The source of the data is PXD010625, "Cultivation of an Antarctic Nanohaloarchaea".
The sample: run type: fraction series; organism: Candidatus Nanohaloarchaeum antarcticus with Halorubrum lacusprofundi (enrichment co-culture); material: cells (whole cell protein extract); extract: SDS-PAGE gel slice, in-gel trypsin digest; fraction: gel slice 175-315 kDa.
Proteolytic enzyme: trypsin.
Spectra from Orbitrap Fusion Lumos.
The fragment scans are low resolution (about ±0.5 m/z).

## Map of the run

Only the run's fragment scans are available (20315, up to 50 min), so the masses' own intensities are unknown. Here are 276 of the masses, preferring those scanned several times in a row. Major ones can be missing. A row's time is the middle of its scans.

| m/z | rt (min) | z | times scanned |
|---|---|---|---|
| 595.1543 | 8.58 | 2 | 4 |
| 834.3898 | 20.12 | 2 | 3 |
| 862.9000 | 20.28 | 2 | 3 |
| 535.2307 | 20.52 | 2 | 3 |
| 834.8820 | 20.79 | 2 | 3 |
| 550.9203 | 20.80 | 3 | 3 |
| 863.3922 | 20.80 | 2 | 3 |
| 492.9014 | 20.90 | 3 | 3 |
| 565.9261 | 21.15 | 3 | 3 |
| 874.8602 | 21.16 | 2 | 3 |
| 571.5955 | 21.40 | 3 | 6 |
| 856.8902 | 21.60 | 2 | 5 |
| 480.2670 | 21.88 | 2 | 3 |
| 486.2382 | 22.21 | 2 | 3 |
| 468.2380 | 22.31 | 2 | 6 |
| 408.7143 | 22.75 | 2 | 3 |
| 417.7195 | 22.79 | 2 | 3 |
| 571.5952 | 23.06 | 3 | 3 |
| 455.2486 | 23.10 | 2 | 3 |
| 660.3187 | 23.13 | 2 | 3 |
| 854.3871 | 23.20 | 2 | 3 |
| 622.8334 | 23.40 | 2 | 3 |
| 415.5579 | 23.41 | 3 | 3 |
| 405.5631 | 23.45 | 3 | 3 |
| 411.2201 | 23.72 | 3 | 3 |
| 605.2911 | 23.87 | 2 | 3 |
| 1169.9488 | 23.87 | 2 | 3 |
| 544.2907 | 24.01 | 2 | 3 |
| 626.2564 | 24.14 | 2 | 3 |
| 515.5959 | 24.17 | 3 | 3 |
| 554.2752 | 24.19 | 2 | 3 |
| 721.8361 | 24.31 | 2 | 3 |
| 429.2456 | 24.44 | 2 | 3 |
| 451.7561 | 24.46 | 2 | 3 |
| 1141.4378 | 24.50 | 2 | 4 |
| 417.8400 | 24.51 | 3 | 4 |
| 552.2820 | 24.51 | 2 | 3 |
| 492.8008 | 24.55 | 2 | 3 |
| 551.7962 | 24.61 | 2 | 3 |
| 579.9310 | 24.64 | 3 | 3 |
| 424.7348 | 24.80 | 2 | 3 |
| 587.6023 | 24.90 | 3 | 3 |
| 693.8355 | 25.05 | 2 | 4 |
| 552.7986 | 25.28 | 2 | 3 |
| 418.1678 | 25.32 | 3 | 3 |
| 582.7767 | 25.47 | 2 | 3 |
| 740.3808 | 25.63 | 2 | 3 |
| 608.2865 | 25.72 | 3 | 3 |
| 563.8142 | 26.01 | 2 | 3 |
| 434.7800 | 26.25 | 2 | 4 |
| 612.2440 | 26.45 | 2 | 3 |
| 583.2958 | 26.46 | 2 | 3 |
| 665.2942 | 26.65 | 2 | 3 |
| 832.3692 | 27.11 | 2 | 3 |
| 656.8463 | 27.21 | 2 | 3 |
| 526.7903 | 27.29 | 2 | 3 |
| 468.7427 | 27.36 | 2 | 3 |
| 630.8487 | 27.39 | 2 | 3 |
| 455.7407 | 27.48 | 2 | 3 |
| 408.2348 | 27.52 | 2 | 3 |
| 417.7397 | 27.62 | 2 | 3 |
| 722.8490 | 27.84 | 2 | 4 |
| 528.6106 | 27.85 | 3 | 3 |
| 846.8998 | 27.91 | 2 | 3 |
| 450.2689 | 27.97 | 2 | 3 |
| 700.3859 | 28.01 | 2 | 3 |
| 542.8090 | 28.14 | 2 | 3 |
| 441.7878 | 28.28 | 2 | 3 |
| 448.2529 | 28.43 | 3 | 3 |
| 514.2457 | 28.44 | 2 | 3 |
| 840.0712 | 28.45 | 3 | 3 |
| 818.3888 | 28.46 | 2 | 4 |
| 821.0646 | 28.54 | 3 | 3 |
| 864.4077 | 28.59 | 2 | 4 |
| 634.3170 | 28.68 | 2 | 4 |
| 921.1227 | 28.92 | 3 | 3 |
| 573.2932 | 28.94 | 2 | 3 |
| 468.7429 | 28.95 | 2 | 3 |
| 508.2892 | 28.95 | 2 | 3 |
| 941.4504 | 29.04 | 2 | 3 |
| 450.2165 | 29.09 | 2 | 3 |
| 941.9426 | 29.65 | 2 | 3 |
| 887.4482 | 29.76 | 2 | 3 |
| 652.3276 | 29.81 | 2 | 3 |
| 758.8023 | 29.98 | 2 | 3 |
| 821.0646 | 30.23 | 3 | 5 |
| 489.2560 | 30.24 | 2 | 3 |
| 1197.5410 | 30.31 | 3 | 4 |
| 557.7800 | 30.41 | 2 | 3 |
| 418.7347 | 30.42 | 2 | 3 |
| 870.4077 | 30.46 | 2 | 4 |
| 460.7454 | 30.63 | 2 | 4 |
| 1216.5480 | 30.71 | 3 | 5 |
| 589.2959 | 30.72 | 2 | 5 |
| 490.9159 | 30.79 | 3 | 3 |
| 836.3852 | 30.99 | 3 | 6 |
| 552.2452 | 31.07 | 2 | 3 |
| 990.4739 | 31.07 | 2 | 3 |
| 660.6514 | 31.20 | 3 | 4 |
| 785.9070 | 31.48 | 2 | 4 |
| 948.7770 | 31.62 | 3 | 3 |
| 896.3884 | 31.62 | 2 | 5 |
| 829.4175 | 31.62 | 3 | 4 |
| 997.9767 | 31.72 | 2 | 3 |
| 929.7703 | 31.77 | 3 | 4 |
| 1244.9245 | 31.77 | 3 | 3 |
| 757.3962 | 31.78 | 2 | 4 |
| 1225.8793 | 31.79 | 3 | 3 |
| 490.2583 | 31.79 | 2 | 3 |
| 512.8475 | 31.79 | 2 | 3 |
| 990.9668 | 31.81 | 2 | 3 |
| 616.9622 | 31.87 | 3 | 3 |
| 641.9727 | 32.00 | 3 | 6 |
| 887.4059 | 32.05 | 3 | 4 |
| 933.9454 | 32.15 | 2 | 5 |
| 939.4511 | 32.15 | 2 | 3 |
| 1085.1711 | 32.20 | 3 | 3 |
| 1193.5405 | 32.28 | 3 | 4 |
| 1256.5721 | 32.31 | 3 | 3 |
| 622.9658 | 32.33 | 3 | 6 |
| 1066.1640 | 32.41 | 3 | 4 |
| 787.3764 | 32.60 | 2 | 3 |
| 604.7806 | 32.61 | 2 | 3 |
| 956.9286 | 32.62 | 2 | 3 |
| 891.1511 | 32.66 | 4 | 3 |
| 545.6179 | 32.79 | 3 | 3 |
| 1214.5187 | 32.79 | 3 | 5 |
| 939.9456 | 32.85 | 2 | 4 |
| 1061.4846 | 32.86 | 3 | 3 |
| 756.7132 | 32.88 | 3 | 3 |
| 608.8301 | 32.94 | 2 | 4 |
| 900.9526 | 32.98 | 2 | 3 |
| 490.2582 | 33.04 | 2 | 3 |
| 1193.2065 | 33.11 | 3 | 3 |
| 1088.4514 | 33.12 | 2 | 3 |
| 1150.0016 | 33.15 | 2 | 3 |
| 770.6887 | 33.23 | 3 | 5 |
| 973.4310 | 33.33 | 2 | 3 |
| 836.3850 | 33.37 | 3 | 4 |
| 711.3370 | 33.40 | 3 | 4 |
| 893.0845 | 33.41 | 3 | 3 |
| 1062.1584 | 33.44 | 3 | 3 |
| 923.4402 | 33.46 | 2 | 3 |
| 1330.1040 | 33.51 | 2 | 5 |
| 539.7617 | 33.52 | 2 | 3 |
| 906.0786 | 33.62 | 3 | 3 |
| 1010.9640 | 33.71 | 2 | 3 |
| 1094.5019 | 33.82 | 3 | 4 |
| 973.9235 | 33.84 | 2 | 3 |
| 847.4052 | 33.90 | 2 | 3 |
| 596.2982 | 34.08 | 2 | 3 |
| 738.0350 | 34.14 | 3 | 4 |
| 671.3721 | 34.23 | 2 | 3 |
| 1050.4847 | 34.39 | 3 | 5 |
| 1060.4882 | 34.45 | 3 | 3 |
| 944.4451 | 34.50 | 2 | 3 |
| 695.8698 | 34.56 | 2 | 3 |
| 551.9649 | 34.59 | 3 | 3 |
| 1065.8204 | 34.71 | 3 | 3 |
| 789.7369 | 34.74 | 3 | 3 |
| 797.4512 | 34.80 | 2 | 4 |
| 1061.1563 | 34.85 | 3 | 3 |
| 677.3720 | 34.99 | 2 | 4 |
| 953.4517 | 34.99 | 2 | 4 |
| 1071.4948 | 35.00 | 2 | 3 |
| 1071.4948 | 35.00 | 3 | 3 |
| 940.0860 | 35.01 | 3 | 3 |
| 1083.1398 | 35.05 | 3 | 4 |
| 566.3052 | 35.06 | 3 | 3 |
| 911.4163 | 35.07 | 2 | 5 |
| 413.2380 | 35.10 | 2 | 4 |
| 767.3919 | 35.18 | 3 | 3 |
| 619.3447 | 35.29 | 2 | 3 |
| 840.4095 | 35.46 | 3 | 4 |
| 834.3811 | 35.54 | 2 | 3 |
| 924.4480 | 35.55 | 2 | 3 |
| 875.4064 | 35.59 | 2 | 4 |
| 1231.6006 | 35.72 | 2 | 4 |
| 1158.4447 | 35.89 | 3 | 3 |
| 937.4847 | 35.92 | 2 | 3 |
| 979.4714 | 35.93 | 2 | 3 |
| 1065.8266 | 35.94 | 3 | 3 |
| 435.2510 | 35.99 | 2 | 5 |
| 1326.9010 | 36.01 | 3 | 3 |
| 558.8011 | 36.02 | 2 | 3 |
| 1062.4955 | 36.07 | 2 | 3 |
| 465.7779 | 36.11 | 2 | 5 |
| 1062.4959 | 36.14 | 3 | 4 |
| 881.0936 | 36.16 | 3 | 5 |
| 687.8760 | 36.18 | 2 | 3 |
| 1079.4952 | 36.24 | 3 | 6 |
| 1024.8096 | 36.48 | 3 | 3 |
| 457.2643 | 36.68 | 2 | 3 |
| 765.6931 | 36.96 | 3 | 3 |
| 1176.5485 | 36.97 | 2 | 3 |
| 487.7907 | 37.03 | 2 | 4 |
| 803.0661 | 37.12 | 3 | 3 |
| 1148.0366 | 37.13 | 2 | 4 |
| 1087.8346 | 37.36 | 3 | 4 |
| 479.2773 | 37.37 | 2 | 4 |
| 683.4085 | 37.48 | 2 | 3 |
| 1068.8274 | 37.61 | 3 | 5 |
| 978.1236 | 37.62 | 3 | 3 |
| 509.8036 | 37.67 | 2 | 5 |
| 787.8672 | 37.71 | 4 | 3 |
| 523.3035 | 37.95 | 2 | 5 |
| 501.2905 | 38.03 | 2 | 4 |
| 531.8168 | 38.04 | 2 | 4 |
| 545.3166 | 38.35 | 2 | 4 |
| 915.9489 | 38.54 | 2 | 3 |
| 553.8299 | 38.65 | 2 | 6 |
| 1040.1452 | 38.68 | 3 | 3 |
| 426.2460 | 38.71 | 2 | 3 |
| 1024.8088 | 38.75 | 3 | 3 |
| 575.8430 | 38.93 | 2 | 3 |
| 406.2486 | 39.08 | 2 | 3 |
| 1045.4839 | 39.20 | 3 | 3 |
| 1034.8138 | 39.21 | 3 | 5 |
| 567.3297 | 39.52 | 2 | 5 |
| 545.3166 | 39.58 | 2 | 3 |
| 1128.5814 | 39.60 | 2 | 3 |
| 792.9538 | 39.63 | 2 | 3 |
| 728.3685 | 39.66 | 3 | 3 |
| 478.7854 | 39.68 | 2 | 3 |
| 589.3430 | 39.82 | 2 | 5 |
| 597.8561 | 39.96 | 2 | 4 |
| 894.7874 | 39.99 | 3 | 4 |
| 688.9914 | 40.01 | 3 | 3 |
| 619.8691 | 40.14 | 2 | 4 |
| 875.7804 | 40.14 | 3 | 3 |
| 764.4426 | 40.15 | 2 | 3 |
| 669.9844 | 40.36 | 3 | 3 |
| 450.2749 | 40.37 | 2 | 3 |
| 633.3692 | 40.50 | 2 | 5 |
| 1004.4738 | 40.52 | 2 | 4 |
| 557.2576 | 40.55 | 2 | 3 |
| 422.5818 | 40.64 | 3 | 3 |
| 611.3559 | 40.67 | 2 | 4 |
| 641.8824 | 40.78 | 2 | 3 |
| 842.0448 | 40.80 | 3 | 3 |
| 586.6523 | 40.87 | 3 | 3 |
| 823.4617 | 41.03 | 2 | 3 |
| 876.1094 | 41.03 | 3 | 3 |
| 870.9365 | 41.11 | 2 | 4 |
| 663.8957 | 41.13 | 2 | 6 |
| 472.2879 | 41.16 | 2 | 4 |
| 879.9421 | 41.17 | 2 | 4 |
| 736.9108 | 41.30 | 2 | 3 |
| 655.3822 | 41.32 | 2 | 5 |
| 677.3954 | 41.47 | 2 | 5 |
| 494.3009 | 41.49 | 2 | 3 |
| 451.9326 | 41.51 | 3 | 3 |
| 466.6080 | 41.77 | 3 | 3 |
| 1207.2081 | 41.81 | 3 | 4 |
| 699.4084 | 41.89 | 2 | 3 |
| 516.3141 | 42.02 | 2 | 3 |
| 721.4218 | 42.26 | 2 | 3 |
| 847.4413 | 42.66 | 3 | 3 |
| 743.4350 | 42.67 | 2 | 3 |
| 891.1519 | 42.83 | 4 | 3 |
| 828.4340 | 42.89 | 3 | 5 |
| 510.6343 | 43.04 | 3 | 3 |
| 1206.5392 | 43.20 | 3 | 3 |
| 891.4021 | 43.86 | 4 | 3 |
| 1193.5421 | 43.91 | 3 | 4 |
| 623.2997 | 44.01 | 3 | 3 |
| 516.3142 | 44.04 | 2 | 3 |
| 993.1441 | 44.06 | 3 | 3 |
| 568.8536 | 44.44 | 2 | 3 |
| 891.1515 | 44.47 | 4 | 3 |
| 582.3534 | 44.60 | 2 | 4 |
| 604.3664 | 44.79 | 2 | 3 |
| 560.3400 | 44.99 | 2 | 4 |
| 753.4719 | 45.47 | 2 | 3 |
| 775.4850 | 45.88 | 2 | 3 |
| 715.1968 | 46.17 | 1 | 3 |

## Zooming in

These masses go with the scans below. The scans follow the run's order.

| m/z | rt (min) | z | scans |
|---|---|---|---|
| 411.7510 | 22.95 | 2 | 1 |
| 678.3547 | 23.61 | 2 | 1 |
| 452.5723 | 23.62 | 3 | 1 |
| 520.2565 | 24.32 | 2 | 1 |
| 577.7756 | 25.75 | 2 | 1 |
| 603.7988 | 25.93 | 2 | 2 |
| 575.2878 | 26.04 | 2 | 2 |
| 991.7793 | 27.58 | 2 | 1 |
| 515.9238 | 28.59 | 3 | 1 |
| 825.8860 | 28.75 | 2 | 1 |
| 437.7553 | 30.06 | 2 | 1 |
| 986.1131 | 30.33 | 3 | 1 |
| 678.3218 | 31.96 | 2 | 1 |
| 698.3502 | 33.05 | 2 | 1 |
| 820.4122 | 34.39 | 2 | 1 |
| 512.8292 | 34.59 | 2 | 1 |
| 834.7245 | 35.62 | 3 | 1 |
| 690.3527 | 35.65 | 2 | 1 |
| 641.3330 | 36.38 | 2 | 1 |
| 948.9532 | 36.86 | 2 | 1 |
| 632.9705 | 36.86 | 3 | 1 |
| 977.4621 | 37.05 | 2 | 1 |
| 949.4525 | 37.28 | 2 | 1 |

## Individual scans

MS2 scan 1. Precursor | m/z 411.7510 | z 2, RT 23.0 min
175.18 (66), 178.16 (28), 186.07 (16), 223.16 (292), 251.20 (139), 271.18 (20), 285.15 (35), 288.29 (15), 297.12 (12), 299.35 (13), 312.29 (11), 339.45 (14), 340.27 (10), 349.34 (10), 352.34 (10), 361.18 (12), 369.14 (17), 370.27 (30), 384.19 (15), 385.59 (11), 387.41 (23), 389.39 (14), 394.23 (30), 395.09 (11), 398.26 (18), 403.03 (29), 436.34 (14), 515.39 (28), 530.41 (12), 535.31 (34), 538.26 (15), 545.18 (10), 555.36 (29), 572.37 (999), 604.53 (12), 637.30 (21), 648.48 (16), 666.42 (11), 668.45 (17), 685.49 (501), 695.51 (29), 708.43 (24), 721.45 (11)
Likeliest peptide: LHGQVLR, 80%
Explained peaks: y1 at 175.18, a2 at 223.16, b2 at 251.20, y2-NH3 at 271.18, y3-NH3 at 370.27, y3 at 387.41, p-H2O++ at 403.03, y4 at 515.39, b5 at 535.31, y5-NH3 at 555.36, y5 at 572.37

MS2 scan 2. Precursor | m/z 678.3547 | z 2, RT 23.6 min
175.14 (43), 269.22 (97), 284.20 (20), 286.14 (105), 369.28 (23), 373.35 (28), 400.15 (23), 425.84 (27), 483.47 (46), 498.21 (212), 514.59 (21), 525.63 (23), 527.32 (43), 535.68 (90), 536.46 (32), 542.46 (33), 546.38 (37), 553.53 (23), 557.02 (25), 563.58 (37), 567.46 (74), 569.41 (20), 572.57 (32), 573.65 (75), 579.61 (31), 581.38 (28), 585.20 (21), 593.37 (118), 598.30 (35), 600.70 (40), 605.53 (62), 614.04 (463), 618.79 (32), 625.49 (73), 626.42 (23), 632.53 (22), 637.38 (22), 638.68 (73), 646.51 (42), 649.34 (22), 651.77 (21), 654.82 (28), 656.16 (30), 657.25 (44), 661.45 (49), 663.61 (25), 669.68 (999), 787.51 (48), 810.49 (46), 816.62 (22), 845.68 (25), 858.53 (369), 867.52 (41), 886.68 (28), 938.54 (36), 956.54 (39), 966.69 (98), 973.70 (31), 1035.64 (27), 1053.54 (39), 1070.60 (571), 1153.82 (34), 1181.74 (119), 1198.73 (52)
Likeliest peptide: ERPDALQGVSQR, 99%
Explained peaks: y1 at 175.14, b2-NH3 at 269.22, b2 at 286.14, b4 at 498.21, y10++ at 535.68, y5 at 546.38, b5 at 569.41, y11++ at 614.04, p-H2O++ at 669.68, y7 at 787.51, b7 at 810.49, y8 at 858.53, b8 at 867.52, a9 at 938.54, y9-NH3 at 956.54, b9 at 966.69, b10-H2O at 1035.64, y10 at 1070.60, b11 at 1181.74

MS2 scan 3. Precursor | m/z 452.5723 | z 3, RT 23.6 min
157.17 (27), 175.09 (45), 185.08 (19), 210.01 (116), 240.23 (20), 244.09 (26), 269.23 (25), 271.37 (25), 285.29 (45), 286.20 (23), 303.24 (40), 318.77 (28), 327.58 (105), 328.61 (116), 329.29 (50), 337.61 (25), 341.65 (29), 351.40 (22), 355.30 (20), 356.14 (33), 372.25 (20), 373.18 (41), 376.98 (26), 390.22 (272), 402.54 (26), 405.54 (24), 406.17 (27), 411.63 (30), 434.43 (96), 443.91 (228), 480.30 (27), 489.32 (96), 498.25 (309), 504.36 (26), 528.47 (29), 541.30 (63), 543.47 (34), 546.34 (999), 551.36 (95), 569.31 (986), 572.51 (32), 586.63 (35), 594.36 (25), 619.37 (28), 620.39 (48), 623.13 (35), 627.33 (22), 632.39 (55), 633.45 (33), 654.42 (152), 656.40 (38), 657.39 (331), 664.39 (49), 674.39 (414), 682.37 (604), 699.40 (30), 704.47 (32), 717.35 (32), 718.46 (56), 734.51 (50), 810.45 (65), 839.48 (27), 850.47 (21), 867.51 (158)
Same neutral mass as scan 2, in a different charge state and at about the same time. Shared peaks include scan 2's b4, b5, b7, b8, y1 and y5.
Likeliest peptide: ERPDALQGVSQR, 99%
Explained peaks: y1-H2O at 157.17, y1 at 175.09, y2 at 303.24, y6-H2O++ at 328.61, a3 at 355.30, y3-H2O at 372.25, y3-NH3 at 373.18, y3 at 390.22, b8++ at 434.43, b4-H2O at 480.30, y4 at 489.32, b4 at 498.25, y5 at 546.34, b5-H2O at 551.36, b5 at 569.31, a6 at 654.42, y6-NH3 at 657.39, b6-H2O at 664.39, y6 at 674.39, b6 at 682.37, b7 at 810.45, b8 at 867.51

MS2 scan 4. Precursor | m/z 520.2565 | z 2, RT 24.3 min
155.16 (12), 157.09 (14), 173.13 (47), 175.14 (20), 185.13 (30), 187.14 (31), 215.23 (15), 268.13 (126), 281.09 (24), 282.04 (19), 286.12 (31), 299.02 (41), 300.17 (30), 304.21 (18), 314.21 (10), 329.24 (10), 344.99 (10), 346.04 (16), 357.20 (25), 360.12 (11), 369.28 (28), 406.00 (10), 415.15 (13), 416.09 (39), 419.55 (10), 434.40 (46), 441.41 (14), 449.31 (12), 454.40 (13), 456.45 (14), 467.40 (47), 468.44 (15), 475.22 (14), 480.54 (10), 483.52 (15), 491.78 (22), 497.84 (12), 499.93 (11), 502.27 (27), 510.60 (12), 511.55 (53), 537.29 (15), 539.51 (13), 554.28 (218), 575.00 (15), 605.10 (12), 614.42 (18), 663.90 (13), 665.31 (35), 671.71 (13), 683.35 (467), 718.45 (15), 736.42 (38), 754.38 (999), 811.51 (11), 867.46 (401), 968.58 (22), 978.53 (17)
Likeliest peptide: ATIAESYER, 99%
Explained peaks: b2 at 173.13, y1 at 175.14, b3-H2O at 268.13, b4 at 357.20, y7++ at 434.40, y3 at 467.40, y3 13C at 468.44, y4 at 554.28, y5-H2O at 665.31, y5 at 683.35, b7 at 736.42, y6 at 754.38, y7 at 867.46, y8 at 968.58

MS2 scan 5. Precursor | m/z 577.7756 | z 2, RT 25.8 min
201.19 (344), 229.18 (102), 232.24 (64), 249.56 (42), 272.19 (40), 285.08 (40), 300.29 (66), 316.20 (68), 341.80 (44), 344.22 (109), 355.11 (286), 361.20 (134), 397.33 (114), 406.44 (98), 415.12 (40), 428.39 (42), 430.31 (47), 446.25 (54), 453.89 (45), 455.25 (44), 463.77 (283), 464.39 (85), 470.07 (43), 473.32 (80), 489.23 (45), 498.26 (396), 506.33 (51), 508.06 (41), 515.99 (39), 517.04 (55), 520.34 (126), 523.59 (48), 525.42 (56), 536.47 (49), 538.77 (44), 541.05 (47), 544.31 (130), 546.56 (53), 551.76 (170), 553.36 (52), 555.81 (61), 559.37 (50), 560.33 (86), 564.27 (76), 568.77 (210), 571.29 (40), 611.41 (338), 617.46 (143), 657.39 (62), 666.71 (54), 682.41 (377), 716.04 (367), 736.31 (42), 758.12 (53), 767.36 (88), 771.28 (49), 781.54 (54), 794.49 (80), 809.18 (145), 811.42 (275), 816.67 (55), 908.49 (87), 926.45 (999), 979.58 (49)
Likeliest peptide: DIDEALHEGR, 99%
Explained peaks: a2 at 201.19, b2 at 229.18, y2 at 232.24, a3 at 316.20, y6++ at 341.80, b3 at 344.22, y3 at 361.20, y7-H2O++ at 397.33, y7++ at 406.44, b4-H2O at 455.25, y8++ at 463.77, b4 at 473.32, y4 at 498.26, y9++ at 520.34, b5 at 544.31, p-H2O++ at 568.77, y5 at 611.41, b6 at 657.39, y6 at 682.41, b7 at 794.49, y7 at 811.42, y8-H2O at 908.49, y8 at 926.45

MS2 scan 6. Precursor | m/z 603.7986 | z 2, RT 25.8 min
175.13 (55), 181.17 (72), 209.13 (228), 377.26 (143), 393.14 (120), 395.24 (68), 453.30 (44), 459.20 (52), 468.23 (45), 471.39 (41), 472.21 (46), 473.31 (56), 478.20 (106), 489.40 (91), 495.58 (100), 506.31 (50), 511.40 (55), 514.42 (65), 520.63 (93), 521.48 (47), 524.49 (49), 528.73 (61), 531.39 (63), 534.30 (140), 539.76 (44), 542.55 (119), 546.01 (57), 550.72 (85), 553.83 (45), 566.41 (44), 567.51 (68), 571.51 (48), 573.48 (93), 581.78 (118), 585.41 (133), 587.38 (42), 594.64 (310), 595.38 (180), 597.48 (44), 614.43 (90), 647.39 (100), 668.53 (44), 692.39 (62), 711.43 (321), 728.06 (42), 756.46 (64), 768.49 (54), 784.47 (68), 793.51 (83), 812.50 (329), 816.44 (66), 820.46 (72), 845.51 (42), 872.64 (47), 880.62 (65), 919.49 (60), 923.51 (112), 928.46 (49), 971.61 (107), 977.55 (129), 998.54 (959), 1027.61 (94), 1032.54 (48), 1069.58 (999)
Likeliest peptide: HAE[Carbamidomethyl]TPYYLR, 90%
Explained peaks: y1 at 175.13, a2 at 181.17, b2 at 209.13, b3-H2O at 377.26, b3 at 395.24, a4 at 468.23, b4-H2O at 478.20, p-H2O++ at 594.64, y4 at 614.43, y5 at 711.43, b6 at 756.46, y6 at 812.50, b7 at 919.49, y7 at 998.54, b8 at 1032.54, y8 at 1069.58

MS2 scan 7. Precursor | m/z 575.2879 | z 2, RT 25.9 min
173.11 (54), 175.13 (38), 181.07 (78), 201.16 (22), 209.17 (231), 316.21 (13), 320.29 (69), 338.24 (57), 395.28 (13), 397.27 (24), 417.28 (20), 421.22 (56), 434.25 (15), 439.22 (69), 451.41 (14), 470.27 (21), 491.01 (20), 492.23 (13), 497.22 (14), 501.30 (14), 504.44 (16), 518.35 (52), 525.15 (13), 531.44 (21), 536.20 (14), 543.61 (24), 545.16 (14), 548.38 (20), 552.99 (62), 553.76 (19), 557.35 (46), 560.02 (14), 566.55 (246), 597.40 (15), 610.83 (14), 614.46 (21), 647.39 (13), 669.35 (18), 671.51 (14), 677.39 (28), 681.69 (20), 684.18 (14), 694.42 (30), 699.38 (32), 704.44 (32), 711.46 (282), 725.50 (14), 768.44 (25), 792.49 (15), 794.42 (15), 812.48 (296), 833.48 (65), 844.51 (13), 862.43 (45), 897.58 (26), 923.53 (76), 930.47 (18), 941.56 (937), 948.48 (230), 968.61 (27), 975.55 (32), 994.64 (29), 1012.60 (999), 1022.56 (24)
Against scan 6, this peptide measures about 57.02 Da lighter. The peaks in common include scan 6's b2, y1, y4, y5 and y6. Shifted by that mass: scan 6's b3 to 338.24, b6 to 699.38, b7 to 862.43, b8 to 975.55, y7 to 941.56.
Likeliest peptide: HAETPYYLR, 99%
Explained peaks: y1 at 175.13, b2 at 209.17, b3-H2O at 320.29, b3 at 338.24, b4-H2O at 421.22, b4 at 439.22, b5-H2O at 518.35, p-H2O++ at 566.55, y4 at 614.46, y5-NH3 at 694.42, b6 at 699.38, y5 at 711.46, y6 at 812.48, b7 at 862.43, y7-H2O at 923.53, y7 at 941.56, b8 at 975.55, y8-H2O at 994.64, y8 at 1012.60

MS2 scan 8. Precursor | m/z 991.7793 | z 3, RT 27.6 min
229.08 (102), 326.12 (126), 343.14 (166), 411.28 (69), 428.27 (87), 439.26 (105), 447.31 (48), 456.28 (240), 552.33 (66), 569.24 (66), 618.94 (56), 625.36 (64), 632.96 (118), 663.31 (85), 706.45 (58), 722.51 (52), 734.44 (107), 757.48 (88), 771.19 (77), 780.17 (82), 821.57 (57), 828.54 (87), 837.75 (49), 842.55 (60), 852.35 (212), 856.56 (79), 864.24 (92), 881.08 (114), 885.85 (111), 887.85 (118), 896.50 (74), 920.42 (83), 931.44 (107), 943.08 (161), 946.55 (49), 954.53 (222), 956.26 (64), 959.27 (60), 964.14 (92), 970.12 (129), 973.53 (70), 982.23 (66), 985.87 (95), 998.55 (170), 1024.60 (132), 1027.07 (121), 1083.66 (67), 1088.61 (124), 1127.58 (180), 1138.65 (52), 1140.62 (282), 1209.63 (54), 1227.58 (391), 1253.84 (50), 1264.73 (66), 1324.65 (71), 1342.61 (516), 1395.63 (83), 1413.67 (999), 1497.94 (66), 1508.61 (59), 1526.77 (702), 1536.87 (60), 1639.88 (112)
Likeliest peptide: ARDNAGNIADEHFQ[Deamidated]DDNPAVVM[Oxidation]ANSGAR selected as M+1, 70% / ARDNAGNIADEHFQDDN[Deamidated]PAVVM[Oxidation]ANSGAR selected as M+1, 10%
Explained peaks for the first candidate: b4++ or y2-NH3 at 229.08, b3-NH3 at 326.12, b3 at 343.14, y8++ at 411.28, b4-H2O at 439.26, b12++ at 632.96, b13++ at 706.45, y7 at 722.51, b14++ at 771.19, y8 at 821.57, b15++ at 828.54, b16++ at 885.85, y9 at 920.42, b17++ at 943.08, y10-H2O at 973.53, p-H2O+++ at 985.87, b10 at 998.55, b19++ at 1027.07, y11 at 1088.61, b11 at 1127.58, b12 at 1264.73

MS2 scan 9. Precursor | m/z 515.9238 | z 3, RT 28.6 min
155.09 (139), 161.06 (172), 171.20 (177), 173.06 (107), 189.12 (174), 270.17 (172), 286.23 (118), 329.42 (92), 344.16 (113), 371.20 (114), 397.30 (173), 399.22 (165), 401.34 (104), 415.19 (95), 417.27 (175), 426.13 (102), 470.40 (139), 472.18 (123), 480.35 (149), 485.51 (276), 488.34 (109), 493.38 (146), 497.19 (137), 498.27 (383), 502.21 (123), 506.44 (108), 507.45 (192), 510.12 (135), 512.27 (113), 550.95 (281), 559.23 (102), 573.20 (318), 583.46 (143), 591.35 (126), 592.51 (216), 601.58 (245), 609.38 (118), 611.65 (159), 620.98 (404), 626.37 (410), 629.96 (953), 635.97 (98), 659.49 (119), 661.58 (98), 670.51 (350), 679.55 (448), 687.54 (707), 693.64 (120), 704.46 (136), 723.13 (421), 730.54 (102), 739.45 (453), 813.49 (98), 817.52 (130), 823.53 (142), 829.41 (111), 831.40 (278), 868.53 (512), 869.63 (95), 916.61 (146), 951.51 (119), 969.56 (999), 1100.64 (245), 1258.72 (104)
Likeliest peptide: STVGTMTELNDHLK, 99%
Explained peaks: a2 at 161.06, b2-H2O at 171.20, b2 at 189.12, b3-H2O at 270.17, y3 at 397.30, y8++ at 485.51, p-H2O+++ at 510.12, y4 at 512.27, y9++ at 550.95, b6-H2O at 559.23, y10-H2O++ at 592.51, y10++ at 601.58, y5-NH3 at 609.38, y11-H2O++ at 620.98, y5 at 626.37, y11++ at 629.96, y12-H2O++ at 670.51, y12++ at 679.55, y6 at 739.45, y7 at 868.53, y7 13C at 869.63, y8-H2O at 951.51, y8 at 969.56, y9 at 1100.64, y11 at 1258.72

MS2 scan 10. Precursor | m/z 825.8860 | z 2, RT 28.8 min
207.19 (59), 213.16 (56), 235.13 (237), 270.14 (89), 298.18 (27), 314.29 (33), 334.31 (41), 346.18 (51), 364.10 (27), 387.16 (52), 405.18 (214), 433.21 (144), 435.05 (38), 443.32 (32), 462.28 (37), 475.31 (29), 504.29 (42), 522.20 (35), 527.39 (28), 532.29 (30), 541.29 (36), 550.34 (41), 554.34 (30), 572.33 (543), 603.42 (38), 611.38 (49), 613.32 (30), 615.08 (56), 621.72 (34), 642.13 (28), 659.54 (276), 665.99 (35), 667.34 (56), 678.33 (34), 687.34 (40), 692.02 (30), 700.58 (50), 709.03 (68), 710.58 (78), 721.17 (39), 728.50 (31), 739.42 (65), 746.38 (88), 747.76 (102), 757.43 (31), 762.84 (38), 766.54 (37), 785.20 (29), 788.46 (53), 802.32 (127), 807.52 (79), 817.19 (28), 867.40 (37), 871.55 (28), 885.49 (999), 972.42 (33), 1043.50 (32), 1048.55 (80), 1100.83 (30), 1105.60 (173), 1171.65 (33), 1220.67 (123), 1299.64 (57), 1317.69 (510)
Likeliest peptide: YAVPDGYPTDPEAGAK, 99%
Explained peaks: a2 at 207.19, b2 at 235.13, b3 at 334.31, y4 at 346.18, y9++ at 443.32, y5 at 475.31, y6-H2O at 554.34, y6 at 572.33, b6 at 603.42, y13++ at 659.54, y7 at 687.34, y14++ at 709.03, b7 at 766.54, y8 at 788.46, y9-H2O at 867.40, y9 at 885.49, y10 at 1048.55, y11 at 1105.60, y12 at 1220.67, y13-H2O at 1299.64, y13 at 1317.69

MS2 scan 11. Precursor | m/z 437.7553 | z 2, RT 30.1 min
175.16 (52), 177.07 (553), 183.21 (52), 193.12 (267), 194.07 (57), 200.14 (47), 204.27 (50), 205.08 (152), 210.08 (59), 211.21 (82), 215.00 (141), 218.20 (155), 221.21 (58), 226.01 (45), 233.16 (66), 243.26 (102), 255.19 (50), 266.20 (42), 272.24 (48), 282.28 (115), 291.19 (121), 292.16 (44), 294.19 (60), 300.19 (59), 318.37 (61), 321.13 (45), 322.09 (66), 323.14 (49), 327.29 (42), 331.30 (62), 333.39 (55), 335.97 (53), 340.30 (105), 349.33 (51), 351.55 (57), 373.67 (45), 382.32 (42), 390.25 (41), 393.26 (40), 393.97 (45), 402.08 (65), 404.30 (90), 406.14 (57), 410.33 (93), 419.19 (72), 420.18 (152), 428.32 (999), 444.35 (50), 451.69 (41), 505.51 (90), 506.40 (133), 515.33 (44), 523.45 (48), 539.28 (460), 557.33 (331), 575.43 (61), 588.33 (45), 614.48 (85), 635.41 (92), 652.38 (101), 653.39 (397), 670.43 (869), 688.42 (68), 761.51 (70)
Likeliest peptide: GFIEPIAK, 95%
Explained peaks: a2 at 177.07, y2-H2O at 200.14, b2 at 205.08, y4++ at 215.00, y2 at 218.20, b3-H2O at 300.19, y3 at 331.30, y4-H2O at 410.33, a4 at 419.19, y4 at 428.32, y5 at 557.33, y6-H2O at 652.38, y6-NH3 at 653.39, y6 at 670.43

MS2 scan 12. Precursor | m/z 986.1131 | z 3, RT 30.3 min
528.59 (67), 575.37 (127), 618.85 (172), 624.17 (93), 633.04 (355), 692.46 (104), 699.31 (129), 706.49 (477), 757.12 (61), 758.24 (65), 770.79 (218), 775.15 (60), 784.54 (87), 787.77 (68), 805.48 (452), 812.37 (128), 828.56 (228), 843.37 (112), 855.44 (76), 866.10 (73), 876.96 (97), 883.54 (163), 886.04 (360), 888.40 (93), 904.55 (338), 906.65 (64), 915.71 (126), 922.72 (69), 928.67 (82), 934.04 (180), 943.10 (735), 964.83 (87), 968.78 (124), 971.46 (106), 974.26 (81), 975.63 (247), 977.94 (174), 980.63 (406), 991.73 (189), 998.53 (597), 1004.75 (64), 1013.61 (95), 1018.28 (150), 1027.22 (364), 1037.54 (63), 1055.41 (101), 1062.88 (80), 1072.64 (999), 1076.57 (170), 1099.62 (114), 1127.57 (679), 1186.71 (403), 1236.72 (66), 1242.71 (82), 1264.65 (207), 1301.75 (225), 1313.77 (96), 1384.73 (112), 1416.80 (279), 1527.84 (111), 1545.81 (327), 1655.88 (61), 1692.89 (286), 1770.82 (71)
Likeliest peptide: ARDNAGNIADEHFQ[Deamidated]DDNPAVVMANSGAR, 98%
Explained peaks: y6 at 575.37, b12++ at 633.04, y19+++ at 692.46, b7 at 699.31, y7 at 706.49, b14++ at 770.79, a8 at 784.54, y8 at 805.48, b8 at 812.37, b15++ at 828.56, b16-H2O++ at 876.96, b9 at 883.54, b16++ at 886.04, y9 at 904.55, y17-H2O++ at 906.65, y17++ at 915.71, b17-H2O++ at 934.04, b17++ at 943.10, y10 at 975.63, b18++ at 991.73, b10 at 998.53, b19-H2O++ at 1018.28, b19++ at 1027.22, y19++ at 1037.54, y11 at 1072.64, b20++ at 1076.57, a11 at 1099.62, b11 at 1127.57, y12 at 1186.71, a12 at 1236.72, b12 at 1264.65, y13 at 1301.75, y14 at 1416.80, y15 at 1545.81, b15 at 1655.88, y16 at 1692.89, b16 at 1770.82

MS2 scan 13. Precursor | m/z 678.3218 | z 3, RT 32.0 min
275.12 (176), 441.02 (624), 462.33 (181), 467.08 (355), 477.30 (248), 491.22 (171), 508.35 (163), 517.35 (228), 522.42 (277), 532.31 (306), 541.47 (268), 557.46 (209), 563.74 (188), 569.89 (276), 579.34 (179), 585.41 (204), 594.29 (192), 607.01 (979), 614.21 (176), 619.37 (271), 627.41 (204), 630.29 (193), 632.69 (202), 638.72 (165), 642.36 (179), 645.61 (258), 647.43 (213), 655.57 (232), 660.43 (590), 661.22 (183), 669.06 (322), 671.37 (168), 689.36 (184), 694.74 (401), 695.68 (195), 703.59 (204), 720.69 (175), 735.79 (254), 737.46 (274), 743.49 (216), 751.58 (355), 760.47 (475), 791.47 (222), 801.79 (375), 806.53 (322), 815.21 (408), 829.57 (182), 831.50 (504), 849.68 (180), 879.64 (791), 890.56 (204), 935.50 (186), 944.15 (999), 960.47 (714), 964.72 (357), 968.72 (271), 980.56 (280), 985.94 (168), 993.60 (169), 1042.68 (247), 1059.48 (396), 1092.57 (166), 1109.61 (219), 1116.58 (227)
Likeliest peptide: NC[Carbamidomethyl]EQLAEKVEAGWEVNR selected as M+1, 99%
Explained peaks: b2 at 275.12, y4 at 517.35, b4 at 532.31, y10++ at 594.29, b5-H2O at 627.41, y12++ at 694.74, y5 at 703.59, y6-NH3 at 743.49, y6 at 760.47, y14++ at 815.21, y7 at 831.50, y15++ at 879.64, y8 at 960.47, y9 at 1059.48

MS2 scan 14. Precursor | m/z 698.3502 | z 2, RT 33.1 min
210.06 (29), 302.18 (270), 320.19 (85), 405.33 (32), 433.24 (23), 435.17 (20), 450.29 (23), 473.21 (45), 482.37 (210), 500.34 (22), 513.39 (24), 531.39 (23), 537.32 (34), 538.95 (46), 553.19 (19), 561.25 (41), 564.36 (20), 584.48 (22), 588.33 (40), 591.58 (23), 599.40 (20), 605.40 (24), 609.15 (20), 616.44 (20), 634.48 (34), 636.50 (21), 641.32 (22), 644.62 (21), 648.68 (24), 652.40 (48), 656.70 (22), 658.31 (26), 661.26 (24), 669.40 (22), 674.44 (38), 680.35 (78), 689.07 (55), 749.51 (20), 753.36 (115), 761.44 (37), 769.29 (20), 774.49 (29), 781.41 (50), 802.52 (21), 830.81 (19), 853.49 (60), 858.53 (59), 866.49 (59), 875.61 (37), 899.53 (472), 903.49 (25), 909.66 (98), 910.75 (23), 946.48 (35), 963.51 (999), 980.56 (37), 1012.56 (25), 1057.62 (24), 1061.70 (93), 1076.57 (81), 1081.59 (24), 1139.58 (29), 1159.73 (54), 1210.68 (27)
Likeliest peptide: ATFLPLTDM[Oxidation]SQR, 99%
Explained peaks: b3-H2O at 302.18, b3 at 320.19, a4 at 405.33, b4 at 433.24, y8++ at 482.37, y4 at 537.32, y9++ at 538.95, y5 at 652.40, y6 at 753.36, y7 at 866.49, y8-NH3 at 946.48, y8 at 963.51, y9 at 1076.57

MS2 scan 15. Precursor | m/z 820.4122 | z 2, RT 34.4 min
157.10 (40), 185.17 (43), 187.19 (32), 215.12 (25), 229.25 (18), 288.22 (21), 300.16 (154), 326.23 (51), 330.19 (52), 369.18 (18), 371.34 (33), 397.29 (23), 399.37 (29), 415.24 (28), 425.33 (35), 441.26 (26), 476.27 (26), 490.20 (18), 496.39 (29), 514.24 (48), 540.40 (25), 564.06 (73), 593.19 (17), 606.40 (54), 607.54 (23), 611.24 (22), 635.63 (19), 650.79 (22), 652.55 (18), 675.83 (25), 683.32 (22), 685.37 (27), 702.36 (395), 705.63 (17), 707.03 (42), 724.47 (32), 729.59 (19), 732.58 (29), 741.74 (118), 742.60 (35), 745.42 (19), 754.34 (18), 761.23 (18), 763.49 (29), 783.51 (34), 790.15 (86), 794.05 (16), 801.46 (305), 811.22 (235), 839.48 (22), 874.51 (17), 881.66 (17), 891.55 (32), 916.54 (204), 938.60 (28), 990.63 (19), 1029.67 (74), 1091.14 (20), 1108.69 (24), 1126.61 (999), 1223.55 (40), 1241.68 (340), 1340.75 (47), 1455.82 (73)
Likeliest peptide: ALDVDPLDVPETAER, 99%
Explained peaks: b2 at 185.17, b3 at 300.16, a4 at 371.34, b4 at 399.37, y4 at 476.27, b5-H2O at 496.39, b5 at 514.24, y10++ at 564.06, b6 at 611.24, y6-NH3 at 685.37, y6 at 702.36, b7 at 724.47, y7-H2O at 783.51, y7 at 801.46, p-H2O++ at 811.22, b8 at 839.48, y8 at 916.54, b9 at 938.60, y9 at 1029.67, y10-H2O at 1108.69, y10 at 1126.61, y11-H2O at 1223.55, y11 at 1241.68, y12 at 1340.75, y13 at 1455.82

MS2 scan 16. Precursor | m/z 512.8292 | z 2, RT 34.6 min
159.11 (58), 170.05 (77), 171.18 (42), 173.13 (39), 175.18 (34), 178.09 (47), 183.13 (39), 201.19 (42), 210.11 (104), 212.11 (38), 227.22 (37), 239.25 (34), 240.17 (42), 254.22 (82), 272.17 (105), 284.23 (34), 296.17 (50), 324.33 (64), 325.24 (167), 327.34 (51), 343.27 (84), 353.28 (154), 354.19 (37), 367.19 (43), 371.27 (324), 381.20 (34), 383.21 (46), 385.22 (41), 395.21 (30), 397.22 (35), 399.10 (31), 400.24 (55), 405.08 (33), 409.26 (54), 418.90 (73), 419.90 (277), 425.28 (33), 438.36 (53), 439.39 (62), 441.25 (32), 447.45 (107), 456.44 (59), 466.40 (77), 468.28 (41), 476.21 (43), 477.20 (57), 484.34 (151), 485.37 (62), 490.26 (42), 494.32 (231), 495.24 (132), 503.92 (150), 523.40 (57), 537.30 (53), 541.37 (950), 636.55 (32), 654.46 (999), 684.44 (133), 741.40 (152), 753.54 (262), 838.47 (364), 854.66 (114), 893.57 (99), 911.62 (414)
Likeliest peptide: IGTVLGIPVR, 99%
Explained peaks: b2 at 171.18, y1 at 175.18, b3-H2O at 254.22, b3 at 272.17, a4 at 343.27, b4-H2O or y3-H2O at 353.28, y3 or b4 at 371.27, y9-H2O++ at 447.45, y4 or b5 at 484.34, p-H2O++ at 503.92, y5 at 541.37, y6 at 654.46, y7 at 753.54, y8 at 854.66, y9-H2O at 893.57, y9 at 911.62

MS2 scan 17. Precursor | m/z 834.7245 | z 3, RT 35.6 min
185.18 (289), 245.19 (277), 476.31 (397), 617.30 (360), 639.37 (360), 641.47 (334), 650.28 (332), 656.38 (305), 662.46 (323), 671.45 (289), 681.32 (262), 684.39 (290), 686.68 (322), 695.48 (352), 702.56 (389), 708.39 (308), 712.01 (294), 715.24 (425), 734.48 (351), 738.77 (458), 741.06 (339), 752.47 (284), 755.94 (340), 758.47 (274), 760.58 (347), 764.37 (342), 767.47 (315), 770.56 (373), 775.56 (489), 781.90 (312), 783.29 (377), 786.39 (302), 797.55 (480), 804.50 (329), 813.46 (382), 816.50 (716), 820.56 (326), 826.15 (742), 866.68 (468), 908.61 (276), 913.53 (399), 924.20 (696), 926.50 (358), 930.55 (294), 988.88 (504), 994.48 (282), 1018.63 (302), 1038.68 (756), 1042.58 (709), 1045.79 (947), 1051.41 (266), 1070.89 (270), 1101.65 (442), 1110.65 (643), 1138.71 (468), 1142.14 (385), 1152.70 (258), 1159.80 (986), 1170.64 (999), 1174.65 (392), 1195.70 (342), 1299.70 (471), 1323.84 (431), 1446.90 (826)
Likeliest peptide: IAVENEDGDIFEKEYMETLEK, 99%
Explained peaks: b2 at 185.18, y10++ at 650.28, b6 at 656.38, y14++ at 866.68, y7 at 913.53, y15++ at 924.20, y16++ at 988.88, y8 at 1042.58, y17++ at 1045.79, y9-H2O at 1152.70, y19++ at 1159.80, y9 at 1170.64, y10 at 1299.70, y11 at 1446.90

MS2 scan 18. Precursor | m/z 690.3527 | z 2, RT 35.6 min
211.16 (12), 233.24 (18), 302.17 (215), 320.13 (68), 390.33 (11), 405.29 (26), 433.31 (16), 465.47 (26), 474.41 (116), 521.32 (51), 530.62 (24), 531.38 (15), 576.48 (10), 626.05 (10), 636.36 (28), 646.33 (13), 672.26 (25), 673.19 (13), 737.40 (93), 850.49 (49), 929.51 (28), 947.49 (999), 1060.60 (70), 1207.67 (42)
Against scan 14, the neutral mass is about 15.99 Da lighter. Shared peaks include scan 14's b3 and b4. Shifted by that mass: that scan's y4 to 521.32, y5 to 636.36, y6 to 737.40, y7 to 850.49, y8 to 947.49.
Likeliest peptide: ATFLPLTDMSQR, 99%
Explained peaks: b3-H2O at 302.17, b3 at 320.13, y3 at 390.33, a4 at 405.29, b4 at 433.31, y8-H2O++ at 465.47, y8++ at 474.41, y4 at 521.32, y5 at 636.36, y6 at 737.40, y7 at 850.49, y8-H2O at 929.51, y8 at 947.49, y9 at 1060.60, y10 at 1207.67

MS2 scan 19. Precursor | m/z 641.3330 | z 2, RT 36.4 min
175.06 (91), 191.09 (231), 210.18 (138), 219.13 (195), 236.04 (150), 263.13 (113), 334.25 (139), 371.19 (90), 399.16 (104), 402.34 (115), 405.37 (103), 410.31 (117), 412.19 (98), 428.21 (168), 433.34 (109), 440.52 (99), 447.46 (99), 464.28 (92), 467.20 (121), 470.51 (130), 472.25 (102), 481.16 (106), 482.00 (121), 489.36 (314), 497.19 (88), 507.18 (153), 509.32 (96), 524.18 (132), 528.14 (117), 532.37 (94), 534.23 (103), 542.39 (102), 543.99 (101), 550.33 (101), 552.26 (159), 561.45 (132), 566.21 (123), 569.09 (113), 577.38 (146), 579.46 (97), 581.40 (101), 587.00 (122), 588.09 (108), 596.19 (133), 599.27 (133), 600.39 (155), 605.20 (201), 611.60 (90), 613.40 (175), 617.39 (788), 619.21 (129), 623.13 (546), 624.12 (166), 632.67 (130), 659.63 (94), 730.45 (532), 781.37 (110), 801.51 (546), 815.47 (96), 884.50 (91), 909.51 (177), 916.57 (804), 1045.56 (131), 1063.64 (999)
Likeliest peptide: AFFDAIQSLNR, 99%
Explained peaks: y1 at 175.06, a2 at 191.09, b2 at 219.13, y3 at 402.34, b4 at 481.16, y4 at 489.36, y9++ at 532.37, b5-H2O at 534.23, b5 at 552.26, y5-NH3 at 600.39, y5 at 617.39, p-H2O++ at 632.67, y6 at 730.45, y7 at 801.51, y8 at 916.57, y9-H2O at 1045.56, y9 at 1063.64

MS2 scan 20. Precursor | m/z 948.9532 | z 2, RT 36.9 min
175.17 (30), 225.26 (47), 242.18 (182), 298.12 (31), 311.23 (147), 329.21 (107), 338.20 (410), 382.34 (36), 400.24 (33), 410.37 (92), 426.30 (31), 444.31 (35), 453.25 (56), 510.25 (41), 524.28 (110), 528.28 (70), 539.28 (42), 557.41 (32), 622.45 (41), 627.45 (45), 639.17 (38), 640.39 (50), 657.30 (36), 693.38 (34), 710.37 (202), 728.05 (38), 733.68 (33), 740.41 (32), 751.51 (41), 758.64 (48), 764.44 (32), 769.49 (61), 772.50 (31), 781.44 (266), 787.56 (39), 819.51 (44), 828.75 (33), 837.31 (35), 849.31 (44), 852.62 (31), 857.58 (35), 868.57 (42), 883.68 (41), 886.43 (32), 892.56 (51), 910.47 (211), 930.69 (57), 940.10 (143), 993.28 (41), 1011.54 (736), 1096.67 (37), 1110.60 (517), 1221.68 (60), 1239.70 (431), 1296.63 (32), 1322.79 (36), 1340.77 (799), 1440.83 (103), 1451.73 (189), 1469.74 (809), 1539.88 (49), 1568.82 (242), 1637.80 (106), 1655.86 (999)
Likeliest peptide: LQSVETEVTEAWADYR, 99%
Explained peaks: y1 at 175.17, b2-NH3 at 225.26, b2 at 242.18, b3-H2O at 311.23, b3 at 329.21, y2 at 338.20, a4 at 400.24, b4-H2O at 410.37, y3 at 453.25, y4 at 524.28, b5-H2O at 539.28, b5 at 557.41, b6-H2O at 640.39, y5-NH3 at 693.38, y5 at 710.37, y6-NH3 at 764.44, b7-H2O at 769.49, y6 at 781.44, b7 at 787.56, b8-H2O at 868.57, b8 at 886.43, y7 at 910.47, p-H2O++ at 940.10, y8 at 1011.54, y9 at 1110.60, y10-H2O at 1221.68, y10 at 1239.70, y11-H2O at 1322.79, y11 at 1340.77, y12-H2O at 1451.73, y12 at 1469.74, y13 at 1568.82, y14-H2O at 1637.80, y14 at 1655.86

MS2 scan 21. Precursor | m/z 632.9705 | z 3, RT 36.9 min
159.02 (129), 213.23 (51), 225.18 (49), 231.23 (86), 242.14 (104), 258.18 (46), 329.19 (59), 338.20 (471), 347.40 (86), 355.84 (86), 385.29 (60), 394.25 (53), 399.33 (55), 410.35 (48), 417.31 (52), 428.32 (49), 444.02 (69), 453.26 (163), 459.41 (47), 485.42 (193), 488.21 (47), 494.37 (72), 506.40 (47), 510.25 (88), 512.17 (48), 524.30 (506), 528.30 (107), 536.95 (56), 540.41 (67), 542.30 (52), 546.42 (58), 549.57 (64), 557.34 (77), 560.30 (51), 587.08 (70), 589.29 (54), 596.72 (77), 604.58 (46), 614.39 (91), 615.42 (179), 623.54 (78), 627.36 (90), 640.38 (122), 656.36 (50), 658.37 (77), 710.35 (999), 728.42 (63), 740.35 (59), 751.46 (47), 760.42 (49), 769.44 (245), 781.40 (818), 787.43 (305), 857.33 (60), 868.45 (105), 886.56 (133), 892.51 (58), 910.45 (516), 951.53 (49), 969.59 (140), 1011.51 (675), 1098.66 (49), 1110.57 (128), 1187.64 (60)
Same neutral mass as scan 20, at another charge and at about the same time. Recurring here: scan 20's y2, y3, y4, y5, y6, y7, y8 and y9.
Likeliest peptide: LQSVETEVTEAWADYR, 99%
Explained peaks: Imm-W at 159.02, b2-NH3 at 225.18, b2 at 242.14, b3 at 329.19, y2 at 338.20, y5++ at 355.84, b4-H2O at 410.35, b4 at 428.32, y3 at 453.26, b9-H2O++ at 485.42, b9++ at 494.37, y4 at 524.30, b5 at 557.34, p-H2O+++ at 627.36, b6-H2O at 640.38, b6 at 658.37, y5 at 710.35, b7-H2O at 769.44, y6 at 781.40, b7 at 787.43, b8-H2O at 868.45, b8 at 886.56, y7 at 910.45, b9-H2O at 969.59, y8 at 1011.51, b10-H2O at 1098.66, y9 at 1110.57, b11 at 1187.64

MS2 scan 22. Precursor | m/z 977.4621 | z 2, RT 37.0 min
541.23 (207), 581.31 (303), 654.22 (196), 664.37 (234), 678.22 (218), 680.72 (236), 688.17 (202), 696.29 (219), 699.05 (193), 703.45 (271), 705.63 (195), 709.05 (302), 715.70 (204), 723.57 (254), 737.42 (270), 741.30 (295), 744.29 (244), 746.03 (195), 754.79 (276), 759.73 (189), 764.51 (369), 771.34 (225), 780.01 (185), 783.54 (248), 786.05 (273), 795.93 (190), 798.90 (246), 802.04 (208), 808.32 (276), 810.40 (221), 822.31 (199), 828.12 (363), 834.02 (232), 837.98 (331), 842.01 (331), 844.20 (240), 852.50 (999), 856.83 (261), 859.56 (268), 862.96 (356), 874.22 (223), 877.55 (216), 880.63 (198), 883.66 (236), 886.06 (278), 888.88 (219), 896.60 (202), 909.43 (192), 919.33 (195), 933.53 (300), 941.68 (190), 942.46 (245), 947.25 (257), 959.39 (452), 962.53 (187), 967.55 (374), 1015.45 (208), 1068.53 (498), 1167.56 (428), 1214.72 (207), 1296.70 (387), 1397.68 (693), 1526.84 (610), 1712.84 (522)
Against scan 20, the neutral mass is about 57.02 Da heavier. Moved by the same mass: that scan's y4 to 581.31, y7 to 967.55, y8 to 1068.53, y9 to 1167.56, y10 to 1296.70.
Likeliest peptide: LQSVETEVTEAWAD[Carbamidomethyl]YR, 65%
Explained peaks: y4 at 581.31, y7 at 967.55, y8 at 1068.53, y9 at 1167.56, y10 at 1296.70, y11 at 1397.68, y12 at 1526.84, y14 at 1712.84

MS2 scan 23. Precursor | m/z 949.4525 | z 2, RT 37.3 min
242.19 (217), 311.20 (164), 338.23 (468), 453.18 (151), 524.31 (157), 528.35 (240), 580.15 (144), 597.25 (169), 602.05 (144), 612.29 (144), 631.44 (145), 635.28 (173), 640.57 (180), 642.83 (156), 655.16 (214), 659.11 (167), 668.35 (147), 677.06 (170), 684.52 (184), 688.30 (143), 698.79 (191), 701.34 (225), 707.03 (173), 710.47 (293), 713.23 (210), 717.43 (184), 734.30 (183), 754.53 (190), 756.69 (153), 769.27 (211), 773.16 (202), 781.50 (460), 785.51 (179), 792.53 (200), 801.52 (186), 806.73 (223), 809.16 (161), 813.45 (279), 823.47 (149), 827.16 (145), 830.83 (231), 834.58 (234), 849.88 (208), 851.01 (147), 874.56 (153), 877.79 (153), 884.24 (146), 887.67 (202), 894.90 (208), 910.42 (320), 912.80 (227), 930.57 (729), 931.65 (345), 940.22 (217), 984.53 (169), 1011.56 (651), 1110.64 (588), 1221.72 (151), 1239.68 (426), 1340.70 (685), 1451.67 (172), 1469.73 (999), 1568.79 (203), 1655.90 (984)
Likeliest peptide: LQSVETEVTEAWADYR selected as M+1, 99%
Explained peaks: b2 at 242.19, b3-H2O at 311.20, y2 at 338.23, y3 at 453.18, y4 at 524.31, b6-H2O at 640.57, y5 at 710.47, y6 at 781.50, y7 at 910.42, p-H2O++ at 940.22, y8 at 1011.56, y9 at 1110.64, y10 at 1239.68, y11 at 1340.70, y12 at 1469.73, y13 at 1568.79, y14 at 1655.90

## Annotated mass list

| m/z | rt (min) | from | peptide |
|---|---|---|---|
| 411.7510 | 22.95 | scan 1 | LHGQVLR (uncertain) |
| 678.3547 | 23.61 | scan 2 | ERPDALQGVSQR |
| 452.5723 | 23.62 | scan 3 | ERPDALQGVSQR |
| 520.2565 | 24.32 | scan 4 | ATIAESYER |
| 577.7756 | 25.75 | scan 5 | DIDEALHEGR |
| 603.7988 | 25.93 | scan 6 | HAE[Carbamidomethyl]TPYYLR |
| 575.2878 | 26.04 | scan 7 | HAETPYYLR |
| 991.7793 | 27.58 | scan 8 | ARDNAGNIADEHFQ[Deamidated]DDNPAVVM[Oxidation]ANSGAR selected as M+1 (uncertain) |
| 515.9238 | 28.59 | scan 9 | STVGTMTELNDHLK |
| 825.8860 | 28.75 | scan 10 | YAVPDGYPTDPEAGAK |
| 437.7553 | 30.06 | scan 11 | GFIEPIAK |
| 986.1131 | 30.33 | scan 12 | ARDNAGNIADEHFQ[Deamidated]DDNPAVVMANSGAR |
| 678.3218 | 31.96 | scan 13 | NC[Carbamidomethyl]EQLAEKVEAGWEVNR selected as M+1 |
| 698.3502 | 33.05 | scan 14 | ATFLPLTDM[Oxidation]SQR |
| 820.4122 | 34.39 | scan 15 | ALDVDPLDVPETAER |
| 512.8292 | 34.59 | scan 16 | IGTVLGIPVR |
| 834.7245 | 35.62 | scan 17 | IAVENEDGDIFEKEYMETLEK |
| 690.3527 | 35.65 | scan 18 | ATFLPLTDMSQR |
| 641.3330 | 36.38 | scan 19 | AFFDAIQSLNR |
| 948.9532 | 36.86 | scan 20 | LQSVETEVTEAWADYR |
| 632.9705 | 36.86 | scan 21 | LQSVETEVTEAWADYR |
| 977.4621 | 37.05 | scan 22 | LQSVETEVTEAWAD[Carbamidomethyl]YR (uncertain) |
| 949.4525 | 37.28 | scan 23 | LQSVETEVTEAWADYR selected as M+1 |